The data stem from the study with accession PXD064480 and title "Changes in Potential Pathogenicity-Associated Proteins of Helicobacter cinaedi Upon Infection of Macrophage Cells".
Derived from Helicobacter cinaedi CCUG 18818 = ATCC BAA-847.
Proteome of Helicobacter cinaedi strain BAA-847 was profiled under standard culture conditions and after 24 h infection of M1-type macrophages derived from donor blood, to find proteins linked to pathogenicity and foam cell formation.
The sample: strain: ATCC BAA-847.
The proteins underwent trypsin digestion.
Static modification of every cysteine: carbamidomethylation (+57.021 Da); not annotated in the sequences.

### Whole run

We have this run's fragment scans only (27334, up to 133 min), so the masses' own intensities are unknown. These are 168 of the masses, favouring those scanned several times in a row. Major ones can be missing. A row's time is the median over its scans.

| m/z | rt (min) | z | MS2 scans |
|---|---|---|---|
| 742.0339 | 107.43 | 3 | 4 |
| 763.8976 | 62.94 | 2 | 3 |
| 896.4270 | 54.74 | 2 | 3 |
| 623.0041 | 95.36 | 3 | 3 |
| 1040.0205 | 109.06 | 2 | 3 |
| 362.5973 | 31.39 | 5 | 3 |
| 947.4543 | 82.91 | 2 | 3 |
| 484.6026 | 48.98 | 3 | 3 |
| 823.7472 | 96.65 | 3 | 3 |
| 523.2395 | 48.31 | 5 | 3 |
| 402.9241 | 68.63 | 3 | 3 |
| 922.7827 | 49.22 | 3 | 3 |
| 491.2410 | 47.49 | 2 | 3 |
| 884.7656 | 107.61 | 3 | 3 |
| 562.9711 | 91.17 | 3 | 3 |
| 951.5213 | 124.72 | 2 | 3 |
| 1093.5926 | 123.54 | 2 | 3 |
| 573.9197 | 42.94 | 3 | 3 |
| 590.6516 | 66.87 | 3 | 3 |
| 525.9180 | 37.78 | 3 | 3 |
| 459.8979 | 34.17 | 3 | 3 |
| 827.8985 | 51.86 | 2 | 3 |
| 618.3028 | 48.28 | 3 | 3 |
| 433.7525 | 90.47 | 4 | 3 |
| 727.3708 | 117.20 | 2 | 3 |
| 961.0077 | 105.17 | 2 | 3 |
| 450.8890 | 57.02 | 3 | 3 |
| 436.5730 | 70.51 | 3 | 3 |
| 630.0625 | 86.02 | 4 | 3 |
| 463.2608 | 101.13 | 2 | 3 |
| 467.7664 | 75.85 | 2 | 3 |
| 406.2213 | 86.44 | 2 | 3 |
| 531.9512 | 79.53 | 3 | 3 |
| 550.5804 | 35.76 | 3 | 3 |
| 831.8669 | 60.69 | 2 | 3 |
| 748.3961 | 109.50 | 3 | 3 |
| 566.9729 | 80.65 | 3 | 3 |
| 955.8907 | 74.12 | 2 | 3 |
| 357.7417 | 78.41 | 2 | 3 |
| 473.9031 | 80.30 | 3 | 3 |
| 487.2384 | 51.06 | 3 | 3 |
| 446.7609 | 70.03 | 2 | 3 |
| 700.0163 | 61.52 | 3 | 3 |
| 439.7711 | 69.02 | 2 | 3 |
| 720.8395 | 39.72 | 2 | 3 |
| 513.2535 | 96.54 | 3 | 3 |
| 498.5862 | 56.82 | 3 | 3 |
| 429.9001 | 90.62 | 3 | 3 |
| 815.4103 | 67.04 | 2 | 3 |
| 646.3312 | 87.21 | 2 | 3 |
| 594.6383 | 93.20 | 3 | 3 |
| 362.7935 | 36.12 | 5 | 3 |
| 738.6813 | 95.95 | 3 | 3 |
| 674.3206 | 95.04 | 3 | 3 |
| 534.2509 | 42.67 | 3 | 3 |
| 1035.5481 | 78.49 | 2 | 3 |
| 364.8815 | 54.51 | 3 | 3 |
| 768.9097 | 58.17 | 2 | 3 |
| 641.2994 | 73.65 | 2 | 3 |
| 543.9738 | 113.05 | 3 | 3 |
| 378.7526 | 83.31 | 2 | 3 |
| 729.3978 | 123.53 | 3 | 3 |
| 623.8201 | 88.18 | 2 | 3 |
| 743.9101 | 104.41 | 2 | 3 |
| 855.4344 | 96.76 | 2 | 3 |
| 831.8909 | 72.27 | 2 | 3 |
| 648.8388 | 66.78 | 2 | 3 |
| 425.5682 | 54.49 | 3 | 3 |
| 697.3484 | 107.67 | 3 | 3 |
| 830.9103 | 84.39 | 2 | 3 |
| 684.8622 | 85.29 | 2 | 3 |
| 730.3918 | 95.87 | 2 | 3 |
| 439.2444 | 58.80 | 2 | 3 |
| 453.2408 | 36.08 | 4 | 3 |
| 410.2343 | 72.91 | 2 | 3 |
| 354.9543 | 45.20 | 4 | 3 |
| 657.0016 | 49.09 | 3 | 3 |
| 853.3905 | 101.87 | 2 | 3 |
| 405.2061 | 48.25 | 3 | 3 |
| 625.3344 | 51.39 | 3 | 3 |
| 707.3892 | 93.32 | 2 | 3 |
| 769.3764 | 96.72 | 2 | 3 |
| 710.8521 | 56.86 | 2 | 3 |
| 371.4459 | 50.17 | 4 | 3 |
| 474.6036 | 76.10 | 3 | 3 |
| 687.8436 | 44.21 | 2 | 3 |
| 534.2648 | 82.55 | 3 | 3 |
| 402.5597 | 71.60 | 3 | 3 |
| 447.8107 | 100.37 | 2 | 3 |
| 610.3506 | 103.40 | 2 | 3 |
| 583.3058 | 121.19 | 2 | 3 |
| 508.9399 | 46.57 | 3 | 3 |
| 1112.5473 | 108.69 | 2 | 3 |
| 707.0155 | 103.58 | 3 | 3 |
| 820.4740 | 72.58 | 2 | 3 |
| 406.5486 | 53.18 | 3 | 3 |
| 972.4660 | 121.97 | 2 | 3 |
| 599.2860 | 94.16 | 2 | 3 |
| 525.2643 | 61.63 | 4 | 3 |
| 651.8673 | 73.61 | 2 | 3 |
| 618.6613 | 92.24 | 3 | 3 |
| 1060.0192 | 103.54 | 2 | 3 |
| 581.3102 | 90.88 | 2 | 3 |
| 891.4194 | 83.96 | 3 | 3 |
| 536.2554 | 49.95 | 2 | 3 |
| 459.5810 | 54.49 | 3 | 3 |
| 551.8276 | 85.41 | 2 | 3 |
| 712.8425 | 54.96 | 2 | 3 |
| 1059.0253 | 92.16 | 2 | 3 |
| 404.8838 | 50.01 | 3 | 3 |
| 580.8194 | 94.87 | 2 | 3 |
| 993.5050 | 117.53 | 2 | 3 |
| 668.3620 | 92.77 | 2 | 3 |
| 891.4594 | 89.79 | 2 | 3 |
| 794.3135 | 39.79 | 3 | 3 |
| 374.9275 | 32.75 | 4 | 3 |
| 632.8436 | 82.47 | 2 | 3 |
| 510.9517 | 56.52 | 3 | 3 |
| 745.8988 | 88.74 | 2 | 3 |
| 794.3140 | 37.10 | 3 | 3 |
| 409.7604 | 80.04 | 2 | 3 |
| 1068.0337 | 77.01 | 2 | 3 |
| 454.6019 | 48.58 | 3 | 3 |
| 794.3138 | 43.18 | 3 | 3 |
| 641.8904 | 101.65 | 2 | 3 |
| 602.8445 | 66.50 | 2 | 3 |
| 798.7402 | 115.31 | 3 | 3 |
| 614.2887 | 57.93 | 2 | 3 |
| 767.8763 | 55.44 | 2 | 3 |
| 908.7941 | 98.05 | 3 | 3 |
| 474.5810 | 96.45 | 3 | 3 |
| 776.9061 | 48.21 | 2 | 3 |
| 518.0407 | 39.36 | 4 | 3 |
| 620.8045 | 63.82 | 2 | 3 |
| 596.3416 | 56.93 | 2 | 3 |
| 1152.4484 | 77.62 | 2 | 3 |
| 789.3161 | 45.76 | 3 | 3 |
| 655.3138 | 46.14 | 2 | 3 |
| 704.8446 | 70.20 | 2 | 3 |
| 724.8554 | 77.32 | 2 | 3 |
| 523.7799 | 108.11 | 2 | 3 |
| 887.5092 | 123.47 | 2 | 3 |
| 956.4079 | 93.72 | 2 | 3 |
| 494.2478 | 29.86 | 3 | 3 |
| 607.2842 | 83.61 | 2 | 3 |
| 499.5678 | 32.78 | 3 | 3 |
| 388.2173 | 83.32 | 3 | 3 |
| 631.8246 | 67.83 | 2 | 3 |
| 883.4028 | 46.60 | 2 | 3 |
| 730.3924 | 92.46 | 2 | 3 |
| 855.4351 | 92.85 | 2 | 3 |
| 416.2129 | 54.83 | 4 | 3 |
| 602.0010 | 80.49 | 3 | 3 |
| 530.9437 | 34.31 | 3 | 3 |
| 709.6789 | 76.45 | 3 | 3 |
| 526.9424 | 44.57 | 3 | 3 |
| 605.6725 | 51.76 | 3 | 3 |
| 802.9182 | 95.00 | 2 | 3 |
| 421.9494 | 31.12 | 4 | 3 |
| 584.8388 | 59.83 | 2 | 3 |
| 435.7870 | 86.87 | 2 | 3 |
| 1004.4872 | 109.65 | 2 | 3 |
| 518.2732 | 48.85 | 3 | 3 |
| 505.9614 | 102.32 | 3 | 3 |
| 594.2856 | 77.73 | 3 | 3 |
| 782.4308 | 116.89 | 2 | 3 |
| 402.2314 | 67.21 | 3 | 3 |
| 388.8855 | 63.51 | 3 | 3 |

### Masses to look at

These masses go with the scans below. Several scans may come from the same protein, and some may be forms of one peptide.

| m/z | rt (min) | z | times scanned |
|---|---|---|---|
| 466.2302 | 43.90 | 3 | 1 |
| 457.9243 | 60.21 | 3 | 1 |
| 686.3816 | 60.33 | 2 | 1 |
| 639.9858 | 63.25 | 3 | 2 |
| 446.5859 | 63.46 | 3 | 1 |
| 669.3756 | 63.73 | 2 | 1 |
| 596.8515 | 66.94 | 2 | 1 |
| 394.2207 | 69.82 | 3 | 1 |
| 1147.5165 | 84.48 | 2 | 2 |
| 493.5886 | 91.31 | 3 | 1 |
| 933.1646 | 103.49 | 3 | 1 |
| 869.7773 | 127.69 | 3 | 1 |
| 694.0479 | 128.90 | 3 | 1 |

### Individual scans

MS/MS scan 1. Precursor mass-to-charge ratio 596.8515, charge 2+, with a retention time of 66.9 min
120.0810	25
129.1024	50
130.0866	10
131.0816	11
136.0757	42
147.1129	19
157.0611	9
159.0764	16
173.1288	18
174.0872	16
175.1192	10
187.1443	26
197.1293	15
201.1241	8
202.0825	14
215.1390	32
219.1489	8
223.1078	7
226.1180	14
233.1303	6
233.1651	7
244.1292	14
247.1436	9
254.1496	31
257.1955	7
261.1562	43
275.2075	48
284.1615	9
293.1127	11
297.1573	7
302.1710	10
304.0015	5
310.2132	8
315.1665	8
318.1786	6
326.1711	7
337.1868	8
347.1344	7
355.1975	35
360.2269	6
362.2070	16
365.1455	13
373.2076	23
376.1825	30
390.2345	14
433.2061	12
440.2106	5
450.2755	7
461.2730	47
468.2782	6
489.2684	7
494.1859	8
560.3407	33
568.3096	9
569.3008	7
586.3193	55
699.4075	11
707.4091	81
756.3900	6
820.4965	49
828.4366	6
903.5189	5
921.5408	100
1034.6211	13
Peak labels: Imm-F 120.0810, y(1)-18 129.1024, y(1)-17 130.0866, a(2) 131.0816, y(1) 147.1129, b(2) 159.0764, internal SI-28 173.1288, internal IT-28 187.1443, internal IT-18 197.1293, internal SI 201.1241, internal IT 215.1390, internal FV-28 219.1489, internal DK 244.1292, internal FV 247.1436, b(3)-18 254.1496, y(2)-18 257.1955, y(2) 275.2075, internal SIT-18 284.1615, internal SIT 302.1710, internal ADK 315.1665, internal FVA 318.1786, b(4)-18 355.1975, internal LFV 360.2269, internal TLF 362.2070, b(4) 373.2076, y(3) 390.2345, internal FVAD 433.2061, y(4) 461.2730, b(5)-18 468.2782, y(5) 560.3407, y(6) 707.4091, y(7) 820.4965, y(8) 921.5408, y(9) 1034.6211
Proposed peptide: ASITLFVADKK
P(correct): 99%
Source protein: Uncharacterized protein (HCBAA847_2128, A0AAI8QI13)

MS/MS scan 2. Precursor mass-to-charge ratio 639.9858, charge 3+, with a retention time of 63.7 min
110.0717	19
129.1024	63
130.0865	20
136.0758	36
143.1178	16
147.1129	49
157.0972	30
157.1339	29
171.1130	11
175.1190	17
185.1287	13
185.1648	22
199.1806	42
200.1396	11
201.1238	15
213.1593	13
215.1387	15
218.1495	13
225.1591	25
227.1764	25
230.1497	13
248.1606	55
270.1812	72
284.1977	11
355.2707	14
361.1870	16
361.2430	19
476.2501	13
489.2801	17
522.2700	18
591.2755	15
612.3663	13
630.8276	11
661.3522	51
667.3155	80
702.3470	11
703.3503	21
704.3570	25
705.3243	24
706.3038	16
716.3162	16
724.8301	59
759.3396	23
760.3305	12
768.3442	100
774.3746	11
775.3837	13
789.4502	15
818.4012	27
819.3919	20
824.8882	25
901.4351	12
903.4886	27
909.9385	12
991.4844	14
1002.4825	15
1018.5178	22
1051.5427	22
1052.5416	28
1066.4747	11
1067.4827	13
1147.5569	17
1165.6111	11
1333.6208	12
Peak labels: nothing assigned
Proposed peptide: unassigned

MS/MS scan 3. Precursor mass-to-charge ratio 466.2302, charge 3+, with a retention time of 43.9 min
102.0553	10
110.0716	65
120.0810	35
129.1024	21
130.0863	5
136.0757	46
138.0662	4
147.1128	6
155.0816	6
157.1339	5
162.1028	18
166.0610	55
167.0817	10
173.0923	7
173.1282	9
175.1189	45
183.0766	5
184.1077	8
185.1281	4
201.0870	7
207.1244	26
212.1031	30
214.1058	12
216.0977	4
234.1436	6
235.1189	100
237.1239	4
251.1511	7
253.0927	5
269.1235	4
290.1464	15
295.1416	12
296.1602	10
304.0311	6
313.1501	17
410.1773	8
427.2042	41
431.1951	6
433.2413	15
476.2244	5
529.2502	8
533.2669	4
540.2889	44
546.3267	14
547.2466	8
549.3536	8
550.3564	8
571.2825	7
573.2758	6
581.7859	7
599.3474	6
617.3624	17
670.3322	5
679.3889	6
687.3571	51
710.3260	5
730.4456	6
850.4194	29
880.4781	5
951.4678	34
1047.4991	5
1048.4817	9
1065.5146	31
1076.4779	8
Peak labels: nothing assigned
Proposed peptide: no peptide assigned

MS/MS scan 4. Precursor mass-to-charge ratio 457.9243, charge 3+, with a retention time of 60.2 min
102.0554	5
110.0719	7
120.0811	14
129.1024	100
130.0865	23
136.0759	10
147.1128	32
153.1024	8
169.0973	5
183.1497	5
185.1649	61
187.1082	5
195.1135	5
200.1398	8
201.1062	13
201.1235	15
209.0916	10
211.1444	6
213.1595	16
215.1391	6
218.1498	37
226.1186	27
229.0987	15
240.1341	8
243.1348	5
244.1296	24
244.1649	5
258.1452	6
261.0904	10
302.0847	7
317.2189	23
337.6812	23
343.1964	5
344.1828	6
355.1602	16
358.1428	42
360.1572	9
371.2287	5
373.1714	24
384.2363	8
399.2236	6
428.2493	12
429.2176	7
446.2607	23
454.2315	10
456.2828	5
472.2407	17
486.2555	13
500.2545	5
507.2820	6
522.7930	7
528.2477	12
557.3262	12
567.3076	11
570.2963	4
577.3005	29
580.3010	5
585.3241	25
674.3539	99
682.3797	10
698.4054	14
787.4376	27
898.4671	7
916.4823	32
Peak labels: Imm-E 102.0554, y(1)-18 129.1024, y(1)-17 130.0865, y(1) 147.1128, internal LP-28 183.1497, a(2) 185.1649, y(2)-18 200.1398, internal PM-28 201.1062, y(2)-17 201.1235, internal LP 211.1444, b(2) 213.1595, internal EL-28 215.1391, y(2) 218.1498, internal PM 229.0987, internal KE-18 240.1341, internal EL 243.1348, internal DK 244.1296, internal KE 258.1452, internal ME 261.0904, y(3) 317.2189, y(6)^2+ 337.6812, internal VDK 343.1964, internal DKE-18 355.1602, internal PME 358.1428, internal MEV 360.1572, internal KEL 371.2287, internal DKE 373.1714, y(4)-18 428.2493, y(4) 446.2607, b(4) 456.2828, internal VDKE 472.2407, internal DKEL 486.2555, y(9)^2+ 522.7930, internal PMEVA 528.2477, a(5) 557.3262, b(5)-18 567.3076, y(5) 577.3005, y(10)^2+ 580.3010, b(5) 585.3241, y(6) 674.3539, b(6) 698.4054, y(7) 787.4376, y(8)-18 898.4671, y(8) 916.4823
Proposed peptide: IVDKELPMEVAK
P(correct): 99%
Source protein: Uncharacterized protein (HCBAA847_2128, A0AAI8QI13)

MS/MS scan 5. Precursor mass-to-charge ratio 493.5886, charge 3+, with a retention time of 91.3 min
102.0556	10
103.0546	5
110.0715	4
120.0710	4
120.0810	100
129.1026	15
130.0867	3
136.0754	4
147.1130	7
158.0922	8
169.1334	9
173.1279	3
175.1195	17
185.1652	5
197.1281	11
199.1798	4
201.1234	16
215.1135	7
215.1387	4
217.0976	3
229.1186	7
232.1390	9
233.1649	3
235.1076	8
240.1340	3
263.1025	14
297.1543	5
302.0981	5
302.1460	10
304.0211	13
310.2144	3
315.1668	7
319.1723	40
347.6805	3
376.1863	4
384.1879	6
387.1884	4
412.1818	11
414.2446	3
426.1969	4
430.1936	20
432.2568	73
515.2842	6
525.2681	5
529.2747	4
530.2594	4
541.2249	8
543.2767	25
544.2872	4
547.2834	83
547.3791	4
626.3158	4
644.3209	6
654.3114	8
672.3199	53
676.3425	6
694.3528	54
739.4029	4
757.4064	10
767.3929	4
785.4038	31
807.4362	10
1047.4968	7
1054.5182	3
Peak labels: Imm-E 102.0556, Imm-F 120.0810, y(1)-17 158.0922, internal LS-28 173.1279, y(1) 175.1195, internal LS 201.1234, y(2)-17 215.1135, internal DI 229.1186, y(2) 232.1390, internal FD-28 235.1076, internal FD 263.1025, b(3)-18 297.1543, internal GED 302.0981, y(3)-17 302.1460, b(3) 315.1668, y(3) 319.1723, y(6)^2+ 347.6805, internal IFD 376.1863, b(4)-18 412.1818, y(4)-18 414.2446, b(4) 430.1936, y(4) 432.2568, a(5) 515.2842, b(5)-18 525.2681, y(5)-18 529.2747, y(5)-17 530.2594, b(5) 543.2767, y(5) 547.2834, a(6) 644.3209, b(6)-18 654.3114, b(6) 672.3199, y(6)-18 676.3425, y(6) 694.3528, a(7) 757.4064, b(7)-18 767.3929, b(7) 785.4038, y(7) 807.4362, b(9) 1047.4968
Proposed peptide: KGEDIEIFDLSGR
P(correct): 99%
Source protein: Ribosomal silencing factor RsfS (rsfS, A0AAI8MLE9)

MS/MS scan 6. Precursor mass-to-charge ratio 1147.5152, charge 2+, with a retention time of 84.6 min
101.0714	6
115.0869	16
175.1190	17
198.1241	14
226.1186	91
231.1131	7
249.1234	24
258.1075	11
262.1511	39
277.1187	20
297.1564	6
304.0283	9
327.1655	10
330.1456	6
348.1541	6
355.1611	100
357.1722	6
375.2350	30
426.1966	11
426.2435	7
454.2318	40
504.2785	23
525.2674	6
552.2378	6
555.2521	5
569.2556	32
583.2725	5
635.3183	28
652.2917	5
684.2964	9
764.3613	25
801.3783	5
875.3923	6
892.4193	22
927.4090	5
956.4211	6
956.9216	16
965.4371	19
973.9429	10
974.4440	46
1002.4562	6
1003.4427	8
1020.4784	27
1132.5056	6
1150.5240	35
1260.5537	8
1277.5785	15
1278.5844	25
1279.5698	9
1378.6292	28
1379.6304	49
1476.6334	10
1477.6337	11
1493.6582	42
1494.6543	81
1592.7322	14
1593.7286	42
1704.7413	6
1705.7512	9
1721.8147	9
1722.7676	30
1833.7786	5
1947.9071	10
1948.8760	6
Peak labels: Imm-Q 101.0714, y(1) 175.1190, a(2) 249.1234, y(2) 262.1511, b(2) 277.1187, internal APQ 297.1564, b(3)-18 330.1456, b(3) 348.1541, internal PQE 355.1611, y(3) 375.2350, internal APQE 426.1966, internal PQEV 454.2318, y(4) 504.2785, b(5)-18 555.2521, internal PQEVD 569.2556, y(5) 635.3183, b(6)-18 684.2964, y(6) 764.3613, b(7) 801.3783, y(7)-17 875.3923, y(7) 892.4193, y(16)-17^2+ 965.4371, y(16)^2+ 973.9429, y(8)-17 1003.4427, y(8) 1020.4784, y(10)-17 1260.5537, y(10) 1277.5785, y(11) 1378.6292, y(12)-17 1476.6334, y(12)-17 isotope 1477.6337, y(12) 1493.6582, y(13) 1592.7322, y(14)-17 1704.7413, y(14)-17 isotope 1705.7512
Proposed peptide: EFAPQEVDTQEQQEMEISR
P(correct): 99%
Source protein: Uncharacterized protein (HCBAA847_2128, A0AAI8QI13)

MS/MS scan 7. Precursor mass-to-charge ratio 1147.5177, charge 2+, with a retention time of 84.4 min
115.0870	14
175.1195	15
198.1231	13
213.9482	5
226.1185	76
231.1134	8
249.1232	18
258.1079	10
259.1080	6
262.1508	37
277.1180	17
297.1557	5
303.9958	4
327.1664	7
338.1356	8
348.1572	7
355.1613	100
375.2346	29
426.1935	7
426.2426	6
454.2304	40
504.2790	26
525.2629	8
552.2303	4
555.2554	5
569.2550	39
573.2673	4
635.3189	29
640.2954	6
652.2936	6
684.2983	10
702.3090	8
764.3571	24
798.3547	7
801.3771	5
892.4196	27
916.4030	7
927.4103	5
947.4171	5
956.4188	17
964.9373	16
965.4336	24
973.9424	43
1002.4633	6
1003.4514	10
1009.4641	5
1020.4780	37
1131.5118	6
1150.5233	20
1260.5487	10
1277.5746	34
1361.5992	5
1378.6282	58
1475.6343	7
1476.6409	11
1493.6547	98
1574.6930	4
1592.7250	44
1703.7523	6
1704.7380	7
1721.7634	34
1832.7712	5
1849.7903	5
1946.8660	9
The same precursor as scan 6 and at about the same time. Shared peaks include that scan's y(6), y(7), y(8), y(10), y(11), y(12), y(13) and y(16)^2+.
Peak labels: y(1) 175.1195, internal PQ-28 198.1231, internal PQ 226.1185, a(2) 249.1232, internal QE 258.1079, b(2)-18 259.1080, y(2) 262.1508, b(2) 277.1180, internal APQ 297.1557, b(3) 348.1572, internal PQE 355.1613, y(3) 375.2346, internal PQEV 454.2304, y(4) 504.2790, b(5)-18 555.2554, internal PQEVD 569.2550, b(5) 573.2673, y(5) 635.3189, b(6)-18 684.2983, b(6) 702.3090, y(6) 764.3571, b(7) 801.3771, y(7) 892.4196, b(8) 916.4030, y(16)-18^2+ 964.9373, y(16)-17^2+ 965.4336, y(16)^2+ 973.9424, y(8)-18 1002.4633, y(8)-17 1003.4514, y(17)^2+ 1009.4641, y(8) 1020.4780, y(9)-18 1131.5118, y(10)-17 1260.5487, y(10) 1277.5746, y(11)-17 1361.5992, y(11) 1378.6282, y(12)-18 1475.6343, y(12)-18 isotope 1476.6409, y(12) 1493.6547, y(13) 1592.7250, y(14)-18 1703.7523, y(14)-17 1704.7380, y(14) 1721.7634, y(16) 1946.8660
Proposed peptide: EFAPQEVDTQEQQEMEISR
P(correct): 99%
Source protein: Uncharacterized protein (HCBAA847_2128, A0AAI8QI13)

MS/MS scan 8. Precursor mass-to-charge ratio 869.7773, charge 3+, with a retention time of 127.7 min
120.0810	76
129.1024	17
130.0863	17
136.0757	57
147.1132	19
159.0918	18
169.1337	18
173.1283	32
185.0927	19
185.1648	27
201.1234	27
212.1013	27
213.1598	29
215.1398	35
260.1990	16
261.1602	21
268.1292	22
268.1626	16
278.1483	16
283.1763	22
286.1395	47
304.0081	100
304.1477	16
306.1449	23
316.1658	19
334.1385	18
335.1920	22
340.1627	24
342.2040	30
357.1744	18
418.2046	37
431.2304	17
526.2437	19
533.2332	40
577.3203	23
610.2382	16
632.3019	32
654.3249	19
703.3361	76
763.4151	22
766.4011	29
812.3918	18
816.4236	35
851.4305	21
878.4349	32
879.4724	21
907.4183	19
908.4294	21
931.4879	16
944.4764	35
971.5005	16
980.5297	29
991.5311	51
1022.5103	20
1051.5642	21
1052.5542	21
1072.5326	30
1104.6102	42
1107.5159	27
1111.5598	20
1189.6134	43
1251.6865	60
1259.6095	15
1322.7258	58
Peak labels: Imm-F 120.0810, Imm-Y 136.0757, Imm-W 159.0918, a(2) 185.1648, b(2) 213.1598, internal AVD 286.1395, internal PNQ 340.1627, b(3) 342.2040, y(3) 418.2046, internal PNQW 526.2437, y(4) 533.2332, y(5) 632.3019, y(6) 703.3361, b(7) 812.3918, y(7) 816.4236, y(8) 944.4764, y(9) 1072.5326, b(9) 1111.5598
Proposed peptide: IVEMPNQWLFYIQQLAVDENR isolated at M+1
P(correct): 99%
Source protein: Uncharacterized protein (HCBAA847_2128, A0AAI8QI13)

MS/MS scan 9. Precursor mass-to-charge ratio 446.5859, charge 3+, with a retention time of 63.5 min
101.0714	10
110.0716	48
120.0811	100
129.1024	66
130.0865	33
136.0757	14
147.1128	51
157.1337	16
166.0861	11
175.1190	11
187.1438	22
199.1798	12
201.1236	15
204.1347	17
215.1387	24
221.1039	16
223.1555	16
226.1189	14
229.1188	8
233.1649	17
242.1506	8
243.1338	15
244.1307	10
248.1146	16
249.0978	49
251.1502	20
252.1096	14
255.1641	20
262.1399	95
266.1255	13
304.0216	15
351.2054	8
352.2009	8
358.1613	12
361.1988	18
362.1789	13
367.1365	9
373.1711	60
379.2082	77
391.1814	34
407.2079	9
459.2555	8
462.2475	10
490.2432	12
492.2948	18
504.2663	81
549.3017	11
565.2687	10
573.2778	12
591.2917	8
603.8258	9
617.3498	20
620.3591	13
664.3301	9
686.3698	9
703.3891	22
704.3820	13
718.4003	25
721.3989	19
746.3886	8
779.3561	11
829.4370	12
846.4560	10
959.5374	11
Peak labels: Imm-Q 101.0714, Imm-H 110.0716, y(1)-18 129.1024, y(1)-17 130.0865, y(1) 147.1128, internal TL-28 187.1438, internal TL 215.1387, internal HI-28 223.1555, b(2) 242.1506, internal LE 243.1338, y(2)-18 244.1307, internal HI 251.1502, y(2) 262.1399, internal QH 266.1255, b(6)-18^2+ 352.2009, internal LED 358.1613, b(6)^2+ 361.1988, b(3)-17 362.1789, y(3)-18 373.1711, b(3) 379.2082, y(3) 391.1814, b(4) 492.2948, y(4) 504.2663, y(10)-18^2+ 603.8258, y(5) 617.3498, b(5) 620.3591, b(6)-18 703.3891, y(6) 718.4003, b(6) 721.3989, y(7)-17 829.4370, y(7) 846.4560, y(8) 959.5374
Proposed peptide: LQHIQTLLEDK
P(correct): 99%
Source protein: Ribosomal silencing factor RsfS (rsfS, A0AAI8MLE9)

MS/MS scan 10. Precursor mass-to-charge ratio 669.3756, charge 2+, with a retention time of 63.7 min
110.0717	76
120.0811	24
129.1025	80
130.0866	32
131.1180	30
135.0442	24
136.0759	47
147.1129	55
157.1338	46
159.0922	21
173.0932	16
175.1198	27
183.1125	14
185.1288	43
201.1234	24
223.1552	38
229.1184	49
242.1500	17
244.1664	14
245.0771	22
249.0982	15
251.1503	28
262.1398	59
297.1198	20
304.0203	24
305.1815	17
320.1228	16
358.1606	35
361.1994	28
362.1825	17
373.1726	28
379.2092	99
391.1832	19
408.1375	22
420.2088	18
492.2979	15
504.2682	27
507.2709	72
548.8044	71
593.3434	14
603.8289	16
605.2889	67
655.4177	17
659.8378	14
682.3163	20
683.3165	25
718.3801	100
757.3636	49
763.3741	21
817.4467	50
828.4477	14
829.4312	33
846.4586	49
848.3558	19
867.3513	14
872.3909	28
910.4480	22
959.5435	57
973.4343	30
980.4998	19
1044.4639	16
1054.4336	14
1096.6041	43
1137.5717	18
Same neutral mass as scan 9, in a different charge state and at about the same time. The peaks in common include scan 9's b(4), b(6)^2+, y(1), y(2), y(3), y(4), y(7) and y(8).
Peak labels: Imm-H 110.0717, y(1)-18 129.1025, y(1)-17 130.0866, y(1) 147.1129, b(2) 242.1500, y(2) 262.1398, internal LED 358.1606, b(6)^2+ 361.1994, b(3)-17 362.1825, y(3)-18 373.1726, b(3) 379.2092, y(3) 391.1832, b(4) 492.2979, y(4) 504.2682, internal QHIQ 507.2709, y(9)^2+ 548.8044, y(10)-18^2+ 603.8289, y(7)-18 828.4477, y(7)-17 829.4312, y(7) 846.4586, y(8) 959.5435, y(9) 1096.6041
Proposed peptide: LQHIQTLLEDK
P(correct): 99%
Source protein: Ribosomal silencing factor RsfS (rsfS, A0AAI8MLE9)

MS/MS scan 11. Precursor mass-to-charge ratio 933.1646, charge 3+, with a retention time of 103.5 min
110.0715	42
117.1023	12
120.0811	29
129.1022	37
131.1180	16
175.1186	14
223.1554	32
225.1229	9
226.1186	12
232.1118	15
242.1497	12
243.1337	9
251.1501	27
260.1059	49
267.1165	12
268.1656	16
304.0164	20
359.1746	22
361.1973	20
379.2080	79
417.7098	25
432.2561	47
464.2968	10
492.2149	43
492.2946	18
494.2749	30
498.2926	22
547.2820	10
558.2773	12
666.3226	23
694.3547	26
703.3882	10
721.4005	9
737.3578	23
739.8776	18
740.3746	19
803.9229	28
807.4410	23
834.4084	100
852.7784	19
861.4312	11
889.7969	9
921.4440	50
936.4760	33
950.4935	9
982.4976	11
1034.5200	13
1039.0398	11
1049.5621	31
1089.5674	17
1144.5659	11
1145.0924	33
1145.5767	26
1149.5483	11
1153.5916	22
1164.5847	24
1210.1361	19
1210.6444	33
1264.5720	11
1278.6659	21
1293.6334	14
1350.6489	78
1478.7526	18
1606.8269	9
Compared with scan 5, this peptide measures about 1318.73 Da heavier. The peaks in common include scan 5's y(1), y(4), y(5), y(6) and y(7).
Peak labels: Imm-H 110.0715, Imm-F 120.0811, y(1) 175.1186, internal HI-28 223.1554, b(2)-17 225.1229, b(2) 242.1497, internal LE 243.1337, internal HI 251.1501, b(6)^2+ 361.1973, b(3) 379.2080, y(4) 432.2561, a(4) 464.2968, b(4) 492.2946, y(5) 547.2820, y(6) 694.3547, b(6)-18 703.3882, b(6) 721.4005, y(13)^2+ 739.8776, y(13)^2+ isotope 740.3746, y(14)^2+ 803.9229, y(7) 807.4410, y(22)^3+ 852.7784, y(15)^2+ 861.4312, y(8) 936.4760, y(17)^2+ 982.4976, y(18)^2+ 1039.0398, y(9) 1049.5621, y(19)^2+ 1089.5674, y(20)-17^2+ 1145.0924, y(20)^2+ 1153.5916, y(10) 1164.5847, y(21)^2+ 1210.1361, y(21)^2+ isotope 1210.6444, y(22)^2+ 1278.6659, y(11) 1293.6334, y(12) 1350.6489, y(13) 1478.7526, y(14) 1606.8269
Proposed peptide: LQHIQTLLEDKKGEDIEIFDLSGR
P(correct): 99%
Source protein: Ribosomal silencing factor RsfS (rsfS, A0AAI8MLE9)

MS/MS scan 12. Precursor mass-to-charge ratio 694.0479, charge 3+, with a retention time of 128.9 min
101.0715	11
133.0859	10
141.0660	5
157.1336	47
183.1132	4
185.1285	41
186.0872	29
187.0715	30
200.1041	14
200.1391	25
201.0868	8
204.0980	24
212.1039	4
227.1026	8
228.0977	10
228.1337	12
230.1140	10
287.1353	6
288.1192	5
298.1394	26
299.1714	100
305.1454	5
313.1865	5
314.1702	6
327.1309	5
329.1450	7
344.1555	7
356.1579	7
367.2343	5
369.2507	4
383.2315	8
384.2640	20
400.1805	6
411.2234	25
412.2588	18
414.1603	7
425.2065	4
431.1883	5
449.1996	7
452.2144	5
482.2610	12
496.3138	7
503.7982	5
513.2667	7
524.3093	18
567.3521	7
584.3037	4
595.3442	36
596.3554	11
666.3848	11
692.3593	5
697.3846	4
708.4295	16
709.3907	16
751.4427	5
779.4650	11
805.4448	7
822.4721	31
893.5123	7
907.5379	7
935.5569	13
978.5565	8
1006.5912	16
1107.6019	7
Peak labels: Imm-Q 101.0715, a(2) 157.1336, b(2) 185.1285, y(2)-18 186.0872, y(2)-17 187.0715, internal AQ 200.1041, internal LN-28 200.1391, internal EA 201.0868, y(2) 204.0980, internal TQ-18 212.1039, internal PE 227.1026, internal LN 228.1337, internal TQ 230.1140, y(3)-18 287.1353, y(3)-17 288.1192, internal PEA 298.1394, b(3) 299.1714, y(3) 305.1454, internal LAQ 313.1865, internal EAL 314.1702, internal QAE 329.1450, y(4)-18 344.1555, internal ALIA 369.2507, internal AQAE 400.1805, internal IPEA 411.2234, b(4) 412.2588, y(5)-18 431.1883, y(5) 449.1996, internal PEALI 524.3093, internal PEALIA 595.3442, b(7)-17 692.3593, b(7) 709.3907, b(8)-17 805.4448, b(8) 822.4721, b(9) 935.5569, b(10) 1006.5912
Proposed peptide: ALNIPEALIALAQAELSGTQG
P(correct): 99%
Source protein: Uncharacterized protein (HCBAA847_2128, A0AAI8QI13)

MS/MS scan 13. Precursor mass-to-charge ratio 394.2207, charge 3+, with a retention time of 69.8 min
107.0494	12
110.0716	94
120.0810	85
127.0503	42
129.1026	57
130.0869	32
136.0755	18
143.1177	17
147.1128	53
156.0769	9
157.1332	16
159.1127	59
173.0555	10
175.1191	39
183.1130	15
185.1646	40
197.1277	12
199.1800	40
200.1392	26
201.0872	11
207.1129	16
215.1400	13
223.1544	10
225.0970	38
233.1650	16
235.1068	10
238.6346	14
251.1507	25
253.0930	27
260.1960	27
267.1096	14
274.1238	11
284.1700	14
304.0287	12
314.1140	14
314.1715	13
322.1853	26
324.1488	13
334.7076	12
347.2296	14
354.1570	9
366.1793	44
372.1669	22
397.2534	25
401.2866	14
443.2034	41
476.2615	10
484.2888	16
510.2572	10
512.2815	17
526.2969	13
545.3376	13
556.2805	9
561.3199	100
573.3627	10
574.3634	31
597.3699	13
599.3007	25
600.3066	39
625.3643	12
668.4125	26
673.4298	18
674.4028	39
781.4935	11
Peak labels: Imm-H 110.0716, Imm-F 120.0810, y(1)-18 129.1026, y(1)-17 130.0869, y(1) 147.1128, b(2) 225.0970, y(2) 260.1960, b(3)-18 354.1570, b(3) 372.1669, y(3) 397.2534, b(4) 443.2034, y(4) 512.2815, b(5) 556.2805, y(5) 625.3643
Proposed peptide: HSFALLDHLK
P(correct): 99%
Source protein: Ribosomal silencing factor RsfS (rsfS, A0AAI8MLE9)

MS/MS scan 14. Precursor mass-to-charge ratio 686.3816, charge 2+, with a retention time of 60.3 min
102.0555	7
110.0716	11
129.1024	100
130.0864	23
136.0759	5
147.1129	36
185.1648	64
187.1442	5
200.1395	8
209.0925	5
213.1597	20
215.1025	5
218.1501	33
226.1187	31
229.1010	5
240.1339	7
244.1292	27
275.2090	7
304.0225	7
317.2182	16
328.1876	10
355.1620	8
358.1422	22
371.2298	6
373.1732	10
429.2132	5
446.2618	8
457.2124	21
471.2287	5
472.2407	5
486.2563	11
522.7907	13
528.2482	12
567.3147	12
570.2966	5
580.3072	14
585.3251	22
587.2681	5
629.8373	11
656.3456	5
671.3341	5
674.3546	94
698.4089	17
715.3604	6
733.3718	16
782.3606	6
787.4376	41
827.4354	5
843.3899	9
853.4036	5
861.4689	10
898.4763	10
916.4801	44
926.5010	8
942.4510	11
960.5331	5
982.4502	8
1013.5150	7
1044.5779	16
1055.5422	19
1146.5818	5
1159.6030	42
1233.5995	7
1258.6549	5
The same neutral mass as scan 4, in a different charge state and at about the same time. Recurring here: scan 4's y(2), y(3), y(4), y(6), y(7), y(8), y(9)^2+ and y(10)^2+.
Peak labels: Imm-E 102.0555, y(1)-18 129.1024, y(1)-17 130.0864, y(1) 147.1129, a(2) 185.1648, y(2)-18 200.1395, b(2) 213.1597, internal VD 215.1025, y(2) 218.1501, internal PM 229.1010, internal DK 244.1292, y(3) 317.2182, b(3) 328.1876, internal DKE-18 355.1620, internal PME 358.1422, internal KEL 371.2298, internal DKE 373.1732, y(4) 446.2618, internal PMEV 457.2124, internal ELPM 471.2287, internal VDKE 472.2407, internal DKEL 486.2563, y(9)^2+ 522.7907, internal PMEVA 528.2482, b(5)-18 567.3147, y(10)^2+ 580.3072, b(5) 585.3251, y(11)^2+ 629.8373, y(6)-18 656.3456, y(6) 674.3546, b(6) 698.4089, y(7) 787.4376, y(8)-18 898.4763, y(8) 916.4801, b(8) 926.5010, y(9) 1044.5779, b(9) 1055.5422, y(10) 1159.6030
Proposed peptide: IVDKELPMEVAK
P(correct): 99%
Source protein: Uncharacterized protein (HCBAA847_2128, A0AAI8QI13)

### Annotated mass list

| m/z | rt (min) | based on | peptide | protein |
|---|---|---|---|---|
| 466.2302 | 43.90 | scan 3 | no label | - |
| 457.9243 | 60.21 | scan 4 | IVDKELPMEVAK | Uncharacterized protein (A0AAI8QI13) |
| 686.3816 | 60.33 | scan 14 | IVDKELPMEVAK | Uncharacterized protein (A0AAI8QI13) |
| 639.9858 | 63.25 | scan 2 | no label | - |
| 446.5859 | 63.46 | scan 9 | LQHIQTLLEDK | rsfS |
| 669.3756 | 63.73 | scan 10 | LQHIQTLLEDK | rsfS |
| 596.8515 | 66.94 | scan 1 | ASITLFVADKK | Uncharacterized protein (A0AAI8QI13) |
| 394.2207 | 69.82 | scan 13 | HSFALLDHLK | rsfS |
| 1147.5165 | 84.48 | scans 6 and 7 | EFAPQEVDTQEQQEMEISR | Uncharacterized protein (A0AAI8QI13) |
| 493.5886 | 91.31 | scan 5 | KGEDIEIFDLSGR | rsfS |
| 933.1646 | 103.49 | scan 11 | LQHIQTLLEDKKGEDIEIFDLSGR | rsfS |
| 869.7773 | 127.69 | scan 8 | IVEMPNQWLFYIQQLAVDENR isolated at M+1 | Uncharacterized protein (A0AAI8QI13) |
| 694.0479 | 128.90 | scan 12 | ALNIPEALIALAQAELSGTQG | Uncharacterized protein (A0AAI8QI13) |

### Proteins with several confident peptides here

- Scans 1, 4, 6, 7, 8, 12 and 14: 5 peptides of Uncharacterized protein (HCBAA847_2128, A0AAI8QI13). These scans cover residues 46-57, 103-123, 163-173, 236-254 and 321-341 of its 341 residues.
- Scans 5, 9, 10, 11 and 13: 4 peptides of Ribosomal silencing factor RsfS (rsfS, A0AAI8MLE9). These scans cover residues 16-39 and 56-65 of its 124 residues.